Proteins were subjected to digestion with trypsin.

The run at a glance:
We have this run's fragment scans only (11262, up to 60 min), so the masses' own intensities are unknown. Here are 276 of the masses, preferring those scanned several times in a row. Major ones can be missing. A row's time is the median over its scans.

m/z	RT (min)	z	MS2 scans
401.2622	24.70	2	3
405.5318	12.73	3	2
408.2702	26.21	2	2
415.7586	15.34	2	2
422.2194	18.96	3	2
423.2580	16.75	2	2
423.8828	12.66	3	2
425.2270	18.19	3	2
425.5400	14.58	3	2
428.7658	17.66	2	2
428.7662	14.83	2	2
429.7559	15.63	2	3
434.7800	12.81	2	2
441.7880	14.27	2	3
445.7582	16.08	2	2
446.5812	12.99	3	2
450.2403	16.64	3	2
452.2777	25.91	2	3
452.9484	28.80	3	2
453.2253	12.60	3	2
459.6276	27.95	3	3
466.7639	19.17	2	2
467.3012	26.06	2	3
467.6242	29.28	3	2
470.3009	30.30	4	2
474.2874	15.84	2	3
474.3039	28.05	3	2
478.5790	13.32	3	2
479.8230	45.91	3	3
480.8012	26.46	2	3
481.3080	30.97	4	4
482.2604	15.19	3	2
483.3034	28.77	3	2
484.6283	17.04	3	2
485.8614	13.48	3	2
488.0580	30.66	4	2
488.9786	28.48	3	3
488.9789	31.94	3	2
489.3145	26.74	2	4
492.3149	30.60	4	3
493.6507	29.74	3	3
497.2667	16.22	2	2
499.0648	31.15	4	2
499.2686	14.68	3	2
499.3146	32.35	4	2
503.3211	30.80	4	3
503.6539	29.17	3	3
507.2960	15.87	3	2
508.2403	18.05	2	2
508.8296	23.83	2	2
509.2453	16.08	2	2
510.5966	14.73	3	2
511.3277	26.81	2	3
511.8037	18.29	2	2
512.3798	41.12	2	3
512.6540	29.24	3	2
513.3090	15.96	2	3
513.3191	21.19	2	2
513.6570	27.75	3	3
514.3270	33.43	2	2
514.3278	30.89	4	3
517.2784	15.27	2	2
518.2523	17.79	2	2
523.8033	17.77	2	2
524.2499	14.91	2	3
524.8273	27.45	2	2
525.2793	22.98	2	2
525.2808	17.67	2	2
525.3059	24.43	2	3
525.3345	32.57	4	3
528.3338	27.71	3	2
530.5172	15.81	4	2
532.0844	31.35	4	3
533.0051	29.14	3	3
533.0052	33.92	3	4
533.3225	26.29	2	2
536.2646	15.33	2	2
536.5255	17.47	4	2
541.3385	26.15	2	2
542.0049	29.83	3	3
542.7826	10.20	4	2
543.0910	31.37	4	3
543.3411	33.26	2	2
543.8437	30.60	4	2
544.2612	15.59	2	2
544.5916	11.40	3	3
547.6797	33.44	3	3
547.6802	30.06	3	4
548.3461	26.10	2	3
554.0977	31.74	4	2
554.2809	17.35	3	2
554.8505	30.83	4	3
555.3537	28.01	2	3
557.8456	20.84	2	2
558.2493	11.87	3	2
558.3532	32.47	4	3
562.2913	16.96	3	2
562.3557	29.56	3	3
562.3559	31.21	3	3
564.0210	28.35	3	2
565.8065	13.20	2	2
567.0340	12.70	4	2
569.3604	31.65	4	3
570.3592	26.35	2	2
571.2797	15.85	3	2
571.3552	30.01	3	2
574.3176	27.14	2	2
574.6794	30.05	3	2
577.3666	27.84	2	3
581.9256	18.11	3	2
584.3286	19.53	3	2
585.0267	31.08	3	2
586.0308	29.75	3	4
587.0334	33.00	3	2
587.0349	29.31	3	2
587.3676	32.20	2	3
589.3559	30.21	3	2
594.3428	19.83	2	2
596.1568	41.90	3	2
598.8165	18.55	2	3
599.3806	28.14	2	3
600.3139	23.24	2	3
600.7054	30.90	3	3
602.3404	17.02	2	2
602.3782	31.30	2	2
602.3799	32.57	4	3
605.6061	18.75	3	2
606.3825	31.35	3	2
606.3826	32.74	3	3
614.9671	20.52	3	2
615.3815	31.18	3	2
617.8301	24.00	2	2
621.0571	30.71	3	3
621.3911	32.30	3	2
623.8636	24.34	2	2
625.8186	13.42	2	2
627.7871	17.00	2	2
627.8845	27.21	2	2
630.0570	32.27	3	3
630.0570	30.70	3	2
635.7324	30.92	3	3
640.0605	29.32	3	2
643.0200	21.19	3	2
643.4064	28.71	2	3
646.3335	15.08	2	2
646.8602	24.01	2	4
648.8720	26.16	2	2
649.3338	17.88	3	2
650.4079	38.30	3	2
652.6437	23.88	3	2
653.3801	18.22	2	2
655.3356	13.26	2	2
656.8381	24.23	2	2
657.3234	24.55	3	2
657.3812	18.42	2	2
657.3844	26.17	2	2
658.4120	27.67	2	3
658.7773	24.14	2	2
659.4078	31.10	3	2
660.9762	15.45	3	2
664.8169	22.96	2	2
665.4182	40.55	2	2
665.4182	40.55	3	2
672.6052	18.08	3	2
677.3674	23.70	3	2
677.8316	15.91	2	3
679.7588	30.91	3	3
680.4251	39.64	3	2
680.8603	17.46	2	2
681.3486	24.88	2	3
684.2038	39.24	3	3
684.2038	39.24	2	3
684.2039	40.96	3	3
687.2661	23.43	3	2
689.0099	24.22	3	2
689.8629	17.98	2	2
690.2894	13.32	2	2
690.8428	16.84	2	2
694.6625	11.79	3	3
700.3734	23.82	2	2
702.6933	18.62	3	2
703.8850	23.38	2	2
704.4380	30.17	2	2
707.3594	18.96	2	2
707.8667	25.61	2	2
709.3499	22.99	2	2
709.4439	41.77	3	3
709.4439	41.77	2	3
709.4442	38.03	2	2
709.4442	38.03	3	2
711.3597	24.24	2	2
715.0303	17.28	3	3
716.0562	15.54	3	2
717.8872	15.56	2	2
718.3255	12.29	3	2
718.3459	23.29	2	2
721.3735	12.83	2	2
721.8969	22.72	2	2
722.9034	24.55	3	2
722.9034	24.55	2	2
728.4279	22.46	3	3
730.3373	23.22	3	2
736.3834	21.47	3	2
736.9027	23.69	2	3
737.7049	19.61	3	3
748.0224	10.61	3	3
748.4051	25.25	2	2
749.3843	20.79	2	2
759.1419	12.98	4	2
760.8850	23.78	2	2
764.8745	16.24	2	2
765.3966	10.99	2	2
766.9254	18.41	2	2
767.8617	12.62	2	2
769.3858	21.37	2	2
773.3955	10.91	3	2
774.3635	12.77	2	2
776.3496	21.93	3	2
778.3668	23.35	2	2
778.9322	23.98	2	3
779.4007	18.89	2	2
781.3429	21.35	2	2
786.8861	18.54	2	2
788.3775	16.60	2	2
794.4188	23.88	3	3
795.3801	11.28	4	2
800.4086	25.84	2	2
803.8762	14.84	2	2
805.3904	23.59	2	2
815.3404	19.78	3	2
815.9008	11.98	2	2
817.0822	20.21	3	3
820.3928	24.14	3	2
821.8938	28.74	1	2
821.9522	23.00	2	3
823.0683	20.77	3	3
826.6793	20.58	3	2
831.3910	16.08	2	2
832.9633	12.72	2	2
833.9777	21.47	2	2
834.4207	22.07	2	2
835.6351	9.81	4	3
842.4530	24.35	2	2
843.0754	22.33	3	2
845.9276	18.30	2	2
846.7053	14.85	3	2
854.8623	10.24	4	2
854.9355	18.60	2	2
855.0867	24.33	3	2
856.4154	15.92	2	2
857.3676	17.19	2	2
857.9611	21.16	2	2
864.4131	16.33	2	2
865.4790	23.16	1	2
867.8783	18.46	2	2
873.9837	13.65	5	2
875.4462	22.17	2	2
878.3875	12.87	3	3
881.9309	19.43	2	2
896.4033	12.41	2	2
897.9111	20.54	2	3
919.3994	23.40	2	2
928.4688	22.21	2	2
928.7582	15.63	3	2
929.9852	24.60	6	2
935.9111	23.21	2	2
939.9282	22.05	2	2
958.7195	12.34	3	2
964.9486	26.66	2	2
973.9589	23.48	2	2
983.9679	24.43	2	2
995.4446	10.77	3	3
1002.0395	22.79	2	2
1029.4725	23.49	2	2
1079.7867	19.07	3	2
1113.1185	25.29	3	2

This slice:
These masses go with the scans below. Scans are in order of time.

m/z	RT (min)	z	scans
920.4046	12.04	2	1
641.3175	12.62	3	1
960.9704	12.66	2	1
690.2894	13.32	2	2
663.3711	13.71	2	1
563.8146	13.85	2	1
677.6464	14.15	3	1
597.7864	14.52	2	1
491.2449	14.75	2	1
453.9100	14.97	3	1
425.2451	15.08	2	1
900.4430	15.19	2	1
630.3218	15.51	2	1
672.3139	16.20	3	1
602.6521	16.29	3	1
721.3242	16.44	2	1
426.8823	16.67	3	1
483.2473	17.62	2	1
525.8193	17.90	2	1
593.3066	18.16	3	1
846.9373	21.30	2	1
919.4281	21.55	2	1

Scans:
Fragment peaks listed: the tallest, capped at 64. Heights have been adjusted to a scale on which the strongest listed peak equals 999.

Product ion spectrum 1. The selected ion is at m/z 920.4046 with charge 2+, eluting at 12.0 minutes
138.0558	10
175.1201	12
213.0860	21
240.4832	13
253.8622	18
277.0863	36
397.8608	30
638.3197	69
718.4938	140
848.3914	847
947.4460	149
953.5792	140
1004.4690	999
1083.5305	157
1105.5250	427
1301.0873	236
Identified fragments:
y1: 175.1201
b2-H2O: 213.0860
int(EM(+15.99)): 277.0863
y8: 848.3914
y9: 947.4460
y10: 1004.4690
y11: 1105.5250
Best candidate: ETVEM(+15.99)ETGVSGENSAQR, probable

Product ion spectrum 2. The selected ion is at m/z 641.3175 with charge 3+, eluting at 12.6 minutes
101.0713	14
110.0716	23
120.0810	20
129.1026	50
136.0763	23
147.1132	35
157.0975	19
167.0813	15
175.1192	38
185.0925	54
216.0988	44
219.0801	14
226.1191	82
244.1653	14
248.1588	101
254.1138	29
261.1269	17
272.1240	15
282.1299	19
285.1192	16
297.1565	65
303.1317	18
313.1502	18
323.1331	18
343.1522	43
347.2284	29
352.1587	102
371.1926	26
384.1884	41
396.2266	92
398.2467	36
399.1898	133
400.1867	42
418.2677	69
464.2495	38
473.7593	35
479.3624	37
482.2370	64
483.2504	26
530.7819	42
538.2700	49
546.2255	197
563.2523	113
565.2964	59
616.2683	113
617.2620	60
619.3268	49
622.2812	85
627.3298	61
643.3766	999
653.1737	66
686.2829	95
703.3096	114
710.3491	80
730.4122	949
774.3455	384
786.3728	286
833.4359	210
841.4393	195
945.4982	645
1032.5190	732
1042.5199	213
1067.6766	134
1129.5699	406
Identified fragments:
a1: 101.0713
y1-H2O: 129.1026
y1: 147.1132
int(PS-CO): 157.0975
int(PS-H2O): 167.0813
int(PS): 185.0925
b2: 216.0988
int(M(+15.99)A): 219.0801
int(PQ): 226.1191
y2: 248.1588
int(PSS-H2O): 254.1138
int(LM(+15.99)): 261.1269
int(PSS): 272.1240
b3-H2O: 285.1192
int(PQA): 297.1565
b3: 303.1317
int(QSP): 313.1502
y3: 347.2284
int(SPQA): 384.1884
int(PQAV): 396.2266
b4-NH3: 399.1898
y4: 418.2677
y9-H2O++: 464.2495
b5-NH3: 546.2255
b5: 563.2523
y11++: 565.2964
b6-H2O: 616.2683
b6-NH3: 617.2620
y6: 643.3766
b7-H2O: 703.3096
y7: 730.4122
b8-H2O: 774.3455
y8-NH3: 841.4393
y9: 945.4982
y10: 1032.5190
y11: 1129.5699
Best candidate: QSSLM(+15.99)ASAPSSQSPQAVTK selected as M+1, confident

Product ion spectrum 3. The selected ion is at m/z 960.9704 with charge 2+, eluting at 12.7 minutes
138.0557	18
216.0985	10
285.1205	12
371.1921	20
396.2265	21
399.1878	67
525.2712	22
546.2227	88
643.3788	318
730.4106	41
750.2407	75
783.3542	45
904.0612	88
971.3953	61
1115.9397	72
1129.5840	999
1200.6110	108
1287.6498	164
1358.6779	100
Identified fragments:
b2: 216.0985
b3-H2O: 285.1205
int(PQAV): 396.2265
b4-NH3: 399.1878
b5-NH3: 546.2227
y6: 643.3788
y7: 730.4106
y11: 1129.5840
y12: 1200.6110
y13: 1287.6498
y14: 1358.6779
Best candidate: QSSLM(+15.99)ASAPSSQSPQAVTK, probable

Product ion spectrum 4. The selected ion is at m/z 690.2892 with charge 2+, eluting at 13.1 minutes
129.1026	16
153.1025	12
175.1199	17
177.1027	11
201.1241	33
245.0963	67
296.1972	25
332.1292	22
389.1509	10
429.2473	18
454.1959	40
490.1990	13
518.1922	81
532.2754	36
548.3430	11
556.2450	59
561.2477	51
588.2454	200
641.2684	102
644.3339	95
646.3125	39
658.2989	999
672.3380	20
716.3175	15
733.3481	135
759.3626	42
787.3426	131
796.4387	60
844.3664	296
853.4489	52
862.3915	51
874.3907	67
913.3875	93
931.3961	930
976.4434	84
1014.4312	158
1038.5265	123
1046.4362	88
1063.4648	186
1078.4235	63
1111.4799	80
Identified fragments:
y1: 175.1199
a2: 177.1027
int(PM(+15.99)): 245.0963
int(PM(+15.99)S): 332.1292
int(PM(+15.99)SG): 389.1509
int(PM(+15.99)SGE): 518.1922
y10-CH4SO++: 556.2450
y4: 561.2477
y10++: 588.2454
y5-NH3: 641.2684
y5: 658.2989
y6: 787.3426
y7: 844.3664
y8-H2O: 913.3875
y8: 931.3961
y9-CH4SO: 1014.4312
y9: 1078.4235
y10-CH4SO: 1111.4799
Best candidate: GFPM(+15.99)SGEPPC(+57.02)ER, confident

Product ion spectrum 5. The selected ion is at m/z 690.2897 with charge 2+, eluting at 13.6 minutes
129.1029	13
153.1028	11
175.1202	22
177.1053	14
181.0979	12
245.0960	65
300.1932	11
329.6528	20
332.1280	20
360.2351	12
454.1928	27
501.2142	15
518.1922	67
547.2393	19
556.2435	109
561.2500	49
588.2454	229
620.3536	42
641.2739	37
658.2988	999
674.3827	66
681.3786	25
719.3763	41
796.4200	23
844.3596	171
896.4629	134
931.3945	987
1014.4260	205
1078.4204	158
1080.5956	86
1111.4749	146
Same precursor as scan 4. Recurring here: that scan's y1, y4, y5, y7, y8, y9 and y10++.
Identified fragments:
y1: 175.1202
a2: 177.1053
int(PM(+15.99)): 245.0960
int(PM(+15.99)S): 332.1280
int(PM(+15.99)SGE): 518.1922
y10-CH4SO++: 556.2435
y4: 561.2500
y10++: 588.2454
y5-NH3: 641.2739
y5: 658.2988
y7: 844.3596
y8: 931.3945
y9-CH4SO: 1014.4260
y9: 1078.4204
Best candidate: GFPM(+15.99)SGEPPC(+57.02)ER, confident

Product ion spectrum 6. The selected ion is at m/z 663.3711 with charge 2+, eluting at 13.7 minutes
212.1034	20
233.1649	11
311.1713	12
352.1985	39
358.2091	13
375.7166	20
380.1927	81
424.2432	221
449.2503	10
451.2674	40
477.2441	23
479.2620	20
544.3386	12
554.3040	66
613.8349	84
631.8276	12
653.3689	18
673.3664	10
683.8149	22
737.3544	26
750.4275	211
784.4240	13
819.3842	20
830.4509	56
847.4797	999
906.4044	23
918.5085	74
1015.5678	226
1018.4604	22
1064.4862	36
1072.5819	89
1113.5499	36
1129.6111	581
Identified fragments:
int(PGG): 212.1034
b4: 311.1713
y8++: 375.7166
int(PGGPA): 380.1927
y9++: 424.2432
a6: 451.2674
int(PGGPAP): 477.2441
b6: 479.2620
y6: 554.3040
y14++: 613.8349
y7: 653.3689
b8: 673.3664
y8: 750.4275
y9-NH3: 830.4509
y9: 847.4797
y10: 918.5085
y11: 1015.5678
y12: 1072.5819
y13: 1129.6111
Best candidate: VPGGPAPPVGGPPAR, confident

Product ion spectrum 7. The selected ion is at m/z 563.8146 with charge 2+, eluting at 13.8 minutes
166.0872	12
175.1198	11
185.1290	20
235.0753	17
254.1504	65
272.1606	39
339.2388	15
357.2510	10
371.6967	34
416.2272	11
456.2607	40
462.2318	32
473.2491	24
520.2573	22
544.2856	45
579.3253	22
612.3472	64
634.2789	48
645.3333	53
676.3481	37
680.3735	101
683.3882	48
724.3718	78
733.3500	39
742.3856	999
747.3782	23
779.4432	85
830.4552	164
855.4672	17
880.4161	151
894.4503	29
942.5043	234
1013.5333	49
Identified fragments:
y1: 175.1198
b2: 185.1290
b3-H2O: 254.1504
b3: 272.1606
y8++: 371.6967
y4: 416.2272
y5: 473.2491
y6: 544.2856
y7: 645.3333
y8-H2O: 724.3718
y8: 742.3856
y9: 855.4672
y10: 942.5043
y11: 1013.5333
Best candidate: IASIPTAGPGSR, confident

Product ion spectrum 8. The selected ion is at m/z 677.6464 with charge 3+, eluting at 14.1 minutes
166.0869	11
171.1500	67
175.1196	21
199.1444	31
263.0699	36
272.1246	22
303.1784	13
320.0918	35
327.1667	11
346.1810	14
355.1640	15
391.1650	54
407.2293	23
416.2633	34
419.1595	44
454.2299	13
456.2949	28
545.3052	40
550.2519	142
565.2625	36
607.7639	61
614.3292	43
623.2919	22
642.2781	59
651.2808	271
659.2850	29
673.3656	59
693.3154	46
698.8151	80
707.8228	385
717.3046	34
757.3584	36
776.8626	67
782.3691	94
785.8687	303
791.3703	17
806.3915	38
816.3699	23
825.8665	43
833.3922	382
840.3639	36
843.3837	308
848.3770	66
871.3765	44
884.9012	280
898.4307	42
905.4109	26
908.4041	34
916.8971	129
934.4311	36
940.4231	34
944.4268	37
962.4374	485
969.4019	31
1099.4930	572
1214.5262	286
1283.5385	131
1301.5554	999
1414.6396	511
Identified fragments:
a2: 171.1500
y1: 175.1196
b2: 199.1444
int(M(+15.99)D): 263.0699
int(DGV): 272.1246
y2: 303.1784
int(M(+15.99)DG): 320.0918
b3: 346.1810
y3: 416.2633
int(VM(+15.99)DG): 419.1595
b5-CH4SO: 454.2299
y4: 545.3052
y8++: 550.2519
y9++: 607.7639
y10-H2O++: 642.2781
y10++: 651.2808
y5: 673.3656
y11-H2O++: 698.8151
y11++: 707.8228
y12++: 757.3584
y13-H2O++: 776.8626
y13++: 785.8687
y6-NH3: 816.3699
y6: 833.3922
y14++: 843.3837
y15-CH4SO++: 884.9012
y15++: 916.8971
y7-H2O: 944.4268
y7: 962.4374
y8: 1099.4930
y9: 1214.5262
y10-H2O: 1283.5385
y10: 1301.5554
y11: 1414.6396
Best candidate: VVM(+15.99)DGVISDHEC(+57.02)QELQR, confident

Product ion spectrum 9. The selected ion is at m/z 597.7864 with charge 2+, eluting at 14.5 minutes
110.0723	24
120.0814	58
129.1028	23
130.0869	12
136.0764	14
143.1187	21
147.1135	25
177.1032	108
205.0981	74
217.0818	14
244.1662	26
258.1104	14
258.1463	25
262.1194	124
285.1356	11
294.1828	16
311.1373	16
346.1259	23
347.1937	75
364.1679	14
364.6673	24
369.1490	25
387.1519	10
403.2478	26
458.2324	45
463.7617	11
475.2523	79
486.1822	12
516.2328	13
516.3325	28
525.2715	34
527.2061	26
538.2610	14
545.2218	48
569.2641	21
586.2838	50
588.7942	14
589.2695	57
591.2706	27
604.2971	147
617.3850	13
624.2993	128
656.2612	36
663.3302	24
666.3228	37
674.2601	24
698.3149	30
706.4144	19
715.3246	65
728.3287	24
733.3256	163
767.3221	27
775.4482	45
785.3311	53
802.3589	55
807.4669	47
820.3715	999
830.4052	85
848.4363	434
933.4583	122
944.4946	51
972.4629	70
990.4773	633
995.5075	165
Identified fragments:
imm(F): 120.0814
y1-H2O: 129.1028
y1-NH3: 130.0869
y1: 147.1135
a2: 177.1032
b2: 205.0981
int(SE): 217.0818
int(EQ): 258.1104
y2-H2O: 258.1463
b3: 262.1194
int(SEE): 346.1259
y3: 347.1937
int(EEQ): 387.1519
y4: 475.2523
y5-H2O: 586.2838
precursor-NH3++: 589.2695
y5: 604.2971
y6-H2O: 715.3246
y7-H2O: 802.3589
y7: 820.3715
y8: 933.4583
y9-H2O: 972.4629
y9: 990.4773
Best candidate: GFGLSEEQAEK, confident

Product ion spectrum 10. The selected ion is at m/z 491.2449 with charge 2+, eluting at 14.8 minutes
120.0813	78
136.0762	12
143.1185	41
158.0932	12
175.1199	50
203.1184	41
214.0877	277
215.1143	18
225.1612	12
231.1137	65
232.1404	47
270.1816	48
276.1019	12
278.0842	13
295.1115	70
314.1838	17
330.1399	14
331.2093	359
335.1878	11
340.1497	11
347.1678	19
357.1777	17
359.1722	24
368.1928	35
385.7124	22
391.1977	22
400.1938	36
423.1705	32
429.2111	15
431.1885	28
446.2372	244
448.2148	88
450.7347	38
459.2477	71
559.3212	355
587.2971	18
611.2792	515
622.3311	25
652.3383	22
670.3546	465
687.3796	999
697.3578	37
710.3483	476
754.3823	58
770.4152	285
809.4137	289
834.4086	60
Identified fragments:
imm(F): 120.0813
y1-NH3: 158.0932
y1: 175.1199
y2-NH3: 215.1143
b2-CH4SO: 231.1137
y2: 232.1404
int(M(+15.99)Q): 276.1019
b2: 295.1115
y3-NH3: 314.1838
y3: 331.2093
y6-H2O++: 335.1878
int(QLD): 357.1777
b3-CH4SO: 359.1722
b3: 423.1705
y4-NH3: 429.2111
y4: 446.2372
precursor-CH4SO++: 459.2477
y5: 559.3212
y6-NH3: 670.3546
y6: 687.3796
y7-CH4SO: 770.4152
y7: 834.4086
Best candidate: FM(+15.99)QLDVGR, confident
Looks chimeric with: GIVVYTGDR, 2+, precursor 490.26. Ions: b3 270.1816, y3 347.1678, y4 448.2148, y5 611.2792, y6 710.3483, y7 809.4137

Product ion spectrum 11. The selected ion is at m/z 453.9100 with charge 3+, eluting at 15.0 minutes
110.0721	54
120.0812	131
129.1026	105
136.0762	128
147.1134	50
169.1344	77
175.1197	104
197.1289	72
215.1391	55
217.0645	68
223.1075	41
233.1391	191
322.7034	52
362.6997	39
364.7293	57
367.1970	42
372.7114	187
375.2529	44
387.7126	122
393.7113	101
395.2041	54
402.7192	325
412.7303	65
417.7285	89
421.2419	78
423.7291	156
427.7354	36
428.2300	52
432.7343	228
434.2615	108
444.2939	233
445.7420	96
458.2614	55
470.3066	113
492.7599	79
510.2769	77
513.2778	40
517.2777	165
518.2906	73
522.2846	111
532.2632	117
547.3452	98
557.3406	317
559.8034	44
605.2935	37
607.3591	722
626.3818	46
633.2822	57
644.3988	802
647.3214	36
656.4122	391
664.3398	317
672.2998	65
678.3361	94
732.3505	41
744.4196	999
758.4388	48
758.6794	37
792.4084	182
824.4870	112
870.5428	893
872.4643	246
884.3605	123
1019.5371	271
Identified fragments:
imm(H): 110.0721
imm(F): 120.0812
imm(Y): 136.0762
y1: 175.1197
y6++: 372.7114
y7-NH3++: 428.2300
y4: 444.2939
y8++: 510.2769
y9++: 559.8034
y5: 607.3591
y6: 744.4196
y7: 872.4643
y8: 1019.5371
Best candidate: SGPVFQHYAVVR, confident

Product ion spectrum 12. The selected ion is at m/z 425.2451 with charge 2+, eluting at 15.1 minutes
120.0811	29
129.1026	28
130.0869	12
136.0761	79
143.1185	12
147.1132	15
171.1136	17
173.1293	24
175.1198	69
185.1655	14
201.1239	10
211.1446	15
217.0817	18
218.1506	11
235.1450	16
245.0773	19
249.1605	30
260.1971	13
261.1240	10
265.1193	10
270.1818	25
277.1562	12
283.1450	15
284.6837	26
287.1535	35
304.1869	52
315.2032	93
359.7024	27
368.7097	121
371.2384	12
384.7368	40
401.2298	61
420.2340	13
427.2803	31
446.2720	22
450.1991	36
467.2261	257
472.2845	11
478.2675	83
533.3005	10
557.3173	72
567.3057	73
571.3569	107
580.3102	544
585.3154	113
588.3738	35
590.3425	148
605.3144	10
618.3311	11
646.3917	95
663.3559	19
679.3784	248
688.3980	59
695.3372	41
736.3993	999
Identified fragments:
imm(Y): 136.0761
a2: 143.1185
b2: 171.1136
y1: 175.1198
int(IY-CO): 249.1605
b3: 270.1818
int(IY): 277.1562
y6-H2O++: 359.7024
y3-NH3: 450.1991
y3: 467.2261
y4: 580.3102
y5: 679.3784
y6: 736.3993
Best candidate: LGVIYER, confident

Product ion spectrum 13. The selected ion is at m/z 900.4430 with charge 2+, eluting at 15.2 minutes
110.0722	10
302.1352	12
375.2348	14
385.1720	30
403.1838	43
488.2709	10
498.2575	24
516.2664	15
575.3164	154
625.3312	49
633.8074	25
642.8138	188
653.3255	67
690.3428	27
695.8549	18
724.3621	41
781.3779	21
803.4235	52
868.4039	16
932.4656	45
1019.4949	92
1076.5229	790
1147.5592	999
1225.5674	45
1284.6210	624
Identified fragments:
imm(H): 110.0722
b3: 302.1352
y3: 375.2348
b4-H2O: 385.1720
b4: 403.1838
a5: 488.2709
b5-H2O: 498.2575
b5: 516.2664
y5: 575.3164
a6: 625.3312
y12-H2O++: 633.8074
y12++: 642.8138
b6: 653.3255
y6: 690.3428
b7: 724.3621
b8: 781.3779
y7: 803.4235
y8: 932.4656
y9: 1019.4949
y10: 1076.5229
y11: 1147.5592
b12: 1225.5674
y12: 1284.6210
Best candidate: SVDTLHAGSELDAETVR, confident

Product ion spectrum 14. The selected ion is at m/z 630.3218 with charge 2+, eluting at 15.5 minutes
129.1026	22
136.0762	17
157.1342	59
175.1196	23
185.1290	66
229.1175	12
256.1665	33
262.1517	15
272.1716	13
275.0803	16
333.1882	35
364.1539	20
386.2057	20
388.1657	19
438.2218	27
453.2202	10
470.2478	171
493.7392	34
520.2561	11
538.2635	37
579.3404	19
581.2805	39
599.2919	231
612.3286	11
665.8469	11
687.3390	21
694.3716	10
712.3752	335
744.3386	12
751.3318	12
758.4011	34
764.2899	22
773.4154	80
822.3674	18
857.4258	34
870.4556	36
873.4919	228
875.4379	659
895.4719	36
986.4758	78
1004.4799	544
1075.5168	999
Identified fragments:
imm(Y): 136.0762
a2: 157.1342
y1: 175.1196
b2: 185.1290
b3: 256.1665
y2: 262.1517
y3: 333.1882
int(AEY): 364.1539
y7++: 438.2218
y4-NH3: 453.2202
y4: 470.2478
y8-H2O++: 493.7392
y9++: 538.2635
y5-H2O: 581.2805
y5: 599.2919
y6-H2O: 694.3716
y6: 712.3752
y7-H2O: 857.4258
y7: 875.4379
y8-H2O: 986.4758
y8: 1004.4799
y9: 1075.5168
Best candidate: ALAEYLEHASR, confident

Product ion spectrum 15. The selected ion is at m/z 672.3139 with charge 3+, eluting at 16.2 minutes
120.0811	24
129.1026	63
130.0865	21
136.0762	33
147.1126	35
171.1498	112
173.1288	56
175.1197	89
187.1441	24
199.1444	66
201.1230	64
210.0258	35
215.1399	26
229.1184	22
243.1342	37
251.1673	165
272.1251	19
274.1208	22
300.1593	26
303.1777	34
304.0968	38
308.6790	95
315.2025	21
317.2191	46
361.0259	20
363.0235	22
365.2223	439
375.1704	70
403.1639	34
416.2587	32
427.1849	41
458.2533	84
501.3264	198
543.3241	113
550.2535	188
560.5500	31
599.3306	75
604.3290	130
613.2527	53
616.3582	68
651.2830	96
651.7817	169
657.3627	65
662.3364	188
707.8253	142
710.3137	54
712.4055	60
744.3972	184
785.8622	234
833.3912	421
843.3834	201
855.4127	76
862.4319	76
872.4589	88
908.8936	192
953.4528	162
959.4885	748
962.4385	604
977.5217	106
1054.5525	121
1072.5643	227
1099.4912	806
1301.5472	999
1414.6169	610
Against scan 8, this peptide measures about 16.00 Da lighter. The peaks in common include scan 8's y8, y8++, y10, y10++, y11, y11++, y13++ and y14++. Moved by the same mass, divided by the ion's charge: that scan's y15++ to 908.8936.
Identified fragments:
a2: 171.1498
int(IS-CO): 173.1288
y1: 175.1197
b2: 199.1444
int(IS): 201.1230
int(EL-CO): 215.1399
int(EL): 243.1342
int(DGV): 272.1251
y2: 303.1777
int(MDG): 304.0968
int(VMDG): 403.1639
y3: 416.2587
y8++: 550.2535
y10++: 651.2830
y11++: 707.8253
y13++: 785.8622
y6: 833.3912
y14++: 843.3834
y15++: 908.8936
y7: 962.4385
y8: 1099.4912
y10: 1301.5472
y11: 1414.6169
Best candidate: VVMDGVISDHEC(+57.02)QELQR, confident

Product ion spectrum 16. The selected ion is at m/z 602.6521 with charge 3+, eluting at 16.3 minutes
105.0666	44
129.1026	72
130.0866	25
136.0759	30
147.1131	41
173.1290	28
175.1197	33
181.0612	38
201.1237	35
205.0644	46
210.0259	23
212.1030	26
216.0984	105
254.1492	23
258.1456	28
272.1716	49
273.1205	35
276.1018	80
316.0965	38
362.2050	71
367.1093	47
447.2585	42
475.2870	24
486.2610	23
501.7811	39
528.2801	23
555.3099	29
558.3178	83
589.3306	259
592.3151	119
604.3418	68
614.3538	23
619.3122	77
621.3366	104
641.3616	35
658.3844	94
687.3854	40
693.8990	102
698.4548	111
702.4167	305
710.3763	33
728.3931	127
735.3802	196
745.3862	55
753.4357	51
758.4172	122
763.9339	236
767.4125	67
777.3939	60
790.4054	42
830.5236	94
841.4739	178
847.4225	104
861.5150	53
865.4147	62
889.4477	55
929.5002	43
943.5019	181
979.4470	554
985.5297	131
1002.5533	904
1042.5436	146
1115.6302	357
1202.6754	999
Identified fragments:
y1-H2O: 129.1026
y1-NH3: 130.0866
y1: 147.1131
int(LS-CO): 173.1290
int(LS): 201.1237
int(GM(+15.99)): 205.0644
b2: 216.0984
y2-NH3: 258.1456
b3: 273.1205
int(GM(+15.99)A): 276.1018
y3: 362.2050
y4: 475.2870
y9++: 501.7811
y10++: 558.3178
y5: 589.3306
y12++: 658.3844
y13++: 693.8990
y6: 702.4167
y14-H2O++: 758.4172
y14++: 767.4125
y7: 830.5236
y9-NH3: 985.5297
y9: 1002.5533
y10: 1115.6302
y11: 1202.6754
Best candidate: SQGM(+15.99)ALSLGDKINLSQK, confident

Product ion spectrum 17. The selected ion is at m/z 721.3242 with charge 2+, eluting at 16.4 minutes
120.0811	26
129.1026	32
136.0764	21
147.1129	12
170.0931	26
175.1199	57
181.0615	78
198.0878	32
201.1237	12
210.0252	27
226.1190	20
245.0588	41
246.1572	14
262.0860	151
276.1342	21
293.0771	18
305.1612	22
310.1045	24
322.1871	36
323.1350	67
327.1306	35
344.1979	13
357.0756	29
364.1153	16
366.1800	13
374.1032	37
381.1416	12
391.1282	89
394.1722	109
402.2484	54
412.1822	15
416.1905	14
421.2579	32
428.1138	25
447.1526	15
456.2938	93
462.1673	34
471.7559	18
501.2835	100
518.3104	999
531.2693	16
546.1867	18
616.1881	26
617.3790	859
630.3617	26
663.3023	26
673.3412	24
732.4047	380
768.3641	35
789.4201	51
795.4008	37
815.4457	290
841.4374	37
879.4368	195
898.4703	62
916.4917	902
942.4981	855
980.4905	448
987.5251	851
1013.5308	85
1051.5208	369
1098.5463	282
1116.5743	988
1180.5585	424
Identified fragments:
imm(F): 120.0811
y1: 175.1199
b2-CH4SO: 198.0878
b2-NH3: 245.0588
b2: 262.0860
y2-NH3: 305.1612
y2: 322.1871
b3-CH4SO: 327.1306
int(PVF): 344.1979
int(TM(+15.99)D): 364.1153
b3-NH3: 374.1032
b3: 391.1282
y3: 421.2579
b4: 462.1673
y4-NH3: 501.2835
y4: 518.3104
b5-NH3: 546.1867
y5: 617.3790
y6: 732.4047
y7-CH4SO: 815.4457
y7: 879.4368
y8-CH4SO: 916.4917
y8: 980.4905
y9-CH4SO: 987.5251
y9: 1051.5208
y10-CH4SO: 1116.5743
y10: 1180.5585
Best candidate: NM(+15.99)EATM(+15.99)DVPVFR, confident

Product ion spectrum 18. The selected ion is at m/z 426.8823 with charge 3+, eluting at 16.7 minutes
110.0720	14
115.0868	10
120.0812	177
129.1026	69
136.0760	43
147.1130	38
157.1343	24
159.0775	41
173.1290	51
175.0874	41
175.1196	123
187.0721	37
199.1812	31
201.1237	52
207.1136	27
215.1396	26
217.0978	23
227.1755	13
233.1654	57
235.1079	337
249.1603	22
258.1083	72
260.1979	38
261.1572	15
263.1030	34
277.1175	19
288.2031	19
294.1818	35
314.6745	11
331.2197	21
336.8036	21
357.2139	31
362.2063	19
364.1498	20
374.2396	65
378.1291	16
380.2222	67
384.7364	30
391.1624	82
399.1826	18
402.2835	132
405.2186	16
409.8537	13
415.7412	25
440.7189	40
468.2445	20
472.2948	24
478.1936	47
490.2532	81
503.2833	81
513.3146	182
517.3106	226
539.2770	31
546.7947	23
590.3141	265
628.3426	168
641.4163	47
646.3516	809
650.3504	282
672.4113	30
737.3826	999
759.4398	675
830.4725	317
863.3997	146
Identified fragments:
imm(F): 120.0812
int(DA-CO): 159.0775
y1: 175.1196
int(DA): 187.0721
a2: 235.1079
int(DAA): 258.1083
b2: 263.1030
y5-H2O++: 314.6745
b3: 378.1291
y6++: 380.2222
y3: 402.2835
y7++: 415.7412
y4: 517.3106
y5-H2O: 628.3426
y5: 646.3516
y6: 759.4398
y7: 830.4725
Best candidate: DFDAALEDVKR, confident

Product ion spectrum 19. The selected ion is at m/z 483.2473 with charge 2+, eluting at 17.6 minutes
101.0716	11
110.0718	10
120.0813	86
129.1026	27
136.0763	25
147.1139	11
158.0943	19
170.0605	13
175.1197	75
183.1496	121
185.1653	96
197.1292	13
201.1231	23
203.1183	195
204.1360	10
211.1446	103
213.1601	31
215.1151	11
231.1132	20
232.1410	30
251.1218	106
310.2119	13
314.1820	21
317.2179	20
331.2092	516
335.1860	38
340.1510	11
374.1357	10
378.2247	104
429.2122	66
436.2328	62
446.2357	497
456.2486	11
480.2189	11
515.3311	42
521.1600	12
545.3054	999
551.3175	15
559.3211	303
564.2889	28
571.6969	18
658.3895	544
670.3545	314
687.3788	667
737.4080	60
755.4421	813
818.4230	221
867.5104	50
Relative to scan 10, the neutral mass is about 16.00 Da lighter. The peaks in common include scan 10's y1, y2, y3, y4, y5 and y6. Moved by the same mass: that scan's y7 to 818.4230.
Identified fragments:
imm(Q): 101.0716
imm(F): 120.0813
y1-NH3: 158.0943
y1: 175.1197
y2-NH3: 215.1151
y2: 232.1410
a2: 251.1218
y3-NH3: 314.1820
y3: 331.2092
y6-H2O++: 335.1860
y4-NH3: 429.2122
y4: 446.2357
int(QLDV): 456.2486
y5: 559.3211
y6-NH3: 670.3545
y6: 687.3788
y7: 818.4230
Best candidate: FMQLDVGR, confident

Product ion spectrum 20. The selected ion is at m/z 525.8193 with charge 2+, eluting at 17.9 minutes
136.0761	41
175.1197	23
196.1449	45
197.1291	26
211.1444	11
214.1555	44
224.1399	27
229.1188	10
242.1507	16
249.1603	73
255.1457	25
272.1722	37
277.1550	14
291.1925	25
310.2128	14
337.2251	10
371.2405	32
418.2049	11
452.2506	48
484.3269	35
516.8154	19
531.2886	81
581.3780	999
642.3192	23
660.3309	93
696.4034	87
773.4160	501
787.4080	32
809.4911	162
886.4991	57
Identified fragments:
y1: 175.1197
int(VP): 197.1291
int(PI): 211.1444
a2: 214.1555
b2-H2O: 224.1399
int(ID): 229.1188
b2: 242.1507
y2-NH3: 255.1457
y2: 272.1722
y5++: 291.1925
int(PIV): 310.2128
b3-H2O: 337.2251
y3: 371.2405
b4-H2O: 452.2506
y4: 484.3269
precursor-H2O++: 516.8154
y5: 581.3780
y6: 696.4034
y7: 809.4911
Best candidate: QIIDPIVPR, confident

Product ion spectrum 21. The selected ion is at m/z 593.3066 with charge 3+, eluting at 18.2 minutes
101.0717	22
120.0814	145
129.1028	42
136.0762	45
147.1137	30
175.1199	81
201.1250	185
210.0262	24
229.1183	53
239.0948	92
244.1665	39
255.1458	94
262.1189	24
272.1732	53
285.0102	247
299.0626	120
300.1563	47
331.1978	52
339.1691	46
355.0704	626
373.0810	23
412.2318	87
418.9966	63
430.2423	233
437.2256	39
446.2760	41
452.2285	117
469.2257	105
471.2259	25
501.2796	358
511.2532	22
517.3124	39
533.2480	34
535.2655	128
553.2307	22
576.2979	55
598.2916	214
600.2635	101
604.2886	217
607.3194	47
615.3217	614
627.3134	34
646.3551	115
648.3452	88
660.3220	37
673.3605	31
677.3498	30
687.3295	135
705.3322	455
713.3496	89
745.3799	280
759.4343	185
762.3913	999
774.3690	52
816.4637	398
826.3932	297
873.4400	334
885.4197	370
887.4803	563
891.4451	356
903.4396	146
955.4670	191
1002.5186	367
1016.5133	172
Identified fragments:
imm(F): 120.0814
y1: 175.1199
y2-NH3: 255.1458
int(FN): 262.1189
y2: 272.1732
int(TPT): 300.1563
y4-H2O: 412.2318
y4: 430.2423
b8++: 452.2285
y5: 501.2796
b4: 533.2480
a5: 576.2979
y6-NH3: 598.2916
b5: 604.2886
y6: 615.3217
b6-H2O: 687.3295
b6: 705.3322
y7: 762.3913
b8-H2O: 885.4197
b8: 903.4396
b9: 1016.5133
Best candidate: FFTHATPTLFNAGTPR, confident

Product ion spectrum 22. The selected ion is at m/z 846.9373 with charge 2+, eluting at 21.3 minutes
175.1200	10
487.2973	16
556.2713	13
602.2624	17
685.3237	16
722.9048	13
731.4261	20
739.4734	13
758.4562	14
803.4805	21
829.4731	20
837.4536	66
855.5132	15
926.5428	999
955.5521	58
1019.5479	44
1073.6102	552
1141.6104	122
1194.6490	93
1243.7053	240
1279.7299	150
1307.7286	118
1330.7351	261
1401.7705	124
Identified fragments:
y1: 175.1200
y5: 487.2973
b7-CH4SO: 556.2713
b7-H2O: 602.2624
y8: 758.4562
y9: 829.4731
y10: 926.5428
y11: 1073.6102
y13: 1243.7053
y14: 1330.7351
y15: 1401.7705
Best candidate: GSM(+15.99)ASGLFPAGTIAAGLR, confident

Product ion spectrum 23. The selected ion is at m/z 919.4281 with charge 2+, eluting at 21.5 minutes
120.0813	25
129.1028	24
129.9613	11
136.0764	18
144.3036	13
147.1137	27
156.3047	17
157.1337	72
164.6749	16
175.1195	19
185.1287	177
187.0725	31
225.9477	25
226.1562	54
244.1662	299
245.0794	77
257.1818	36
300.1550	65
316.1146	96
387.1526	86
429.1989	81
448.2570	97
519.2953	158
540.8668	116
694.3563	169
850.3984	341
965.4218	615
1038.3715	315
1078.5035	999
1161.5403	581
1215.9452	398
Identified fragments:
imm(F): 120.0813
y1-H2O: 129.1028
y1: 147.1137
a2: 157.1337
b2: 185.1287
int(AD): 187.0725
y2-H2O: 226.1562
y2: 244.1662
int(DE): 245.0794
int(LAD): 300.1550
int(ADE): 316.1146
int(LADE): 429.1989
y4: 448.2570
y5: 519.2953
y8: 850.3984
y9: 965.4218
y10: 1078.5035
y11-CH4SO: 1161.5403
Best candidate: ALADELM(+15.99)LDSEDAGFPK, confident

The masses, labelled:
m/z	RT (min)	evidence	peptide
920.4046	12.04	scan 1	ETVEM(+15.99)ETGVSGENSAQR
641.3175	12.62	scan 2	QSSLM(+15.99)ASAPSSQSPQAVTK selected as M+1
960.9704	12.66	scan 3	QSSLM(+15.99)ASAPSSQSPQAVTK
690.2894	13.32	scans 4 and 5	GFPM(+15.99)SGEPPC(+57.02)ER
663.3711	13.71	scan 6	VPGGPAPPVGGPPAR
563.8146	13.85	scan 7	IASIPTAGPGSR
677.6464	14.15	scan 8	VVM(+15.99)DGVISDHEC(+57.02)QELQR
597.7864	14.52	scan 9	GFGLSEEQAEK
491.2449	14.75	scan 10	FM(+15.99)QLDVGR
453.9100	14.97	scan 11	SGPVFQHYAVVR
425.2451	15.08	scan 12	LGVIYER
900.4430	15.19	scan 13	SVDTLHAGSELDAETVR
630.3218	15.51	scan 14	ALAEYLEHASR
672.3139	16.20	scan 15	VVMDGVISDHEC(+57.02)QELQR
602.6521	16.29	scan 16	SQGM(+15.99)ALSLGDKINLSQK
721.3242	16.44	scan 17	NM(+15.99)EATM(+15.99)DVPVFR
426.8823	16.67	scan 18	DFDAALEDVKR
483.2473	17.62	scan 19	FMQLDVGR
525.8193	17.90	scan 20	QIIDPIVPR
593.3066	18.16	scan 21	FFTHATPTLFNAGTPR
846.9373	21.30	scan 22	GSM(+15.99)ASGLFPAGTIAAGLR
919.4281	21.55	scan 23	ALADELM(+15.99)LDSEDAGFPK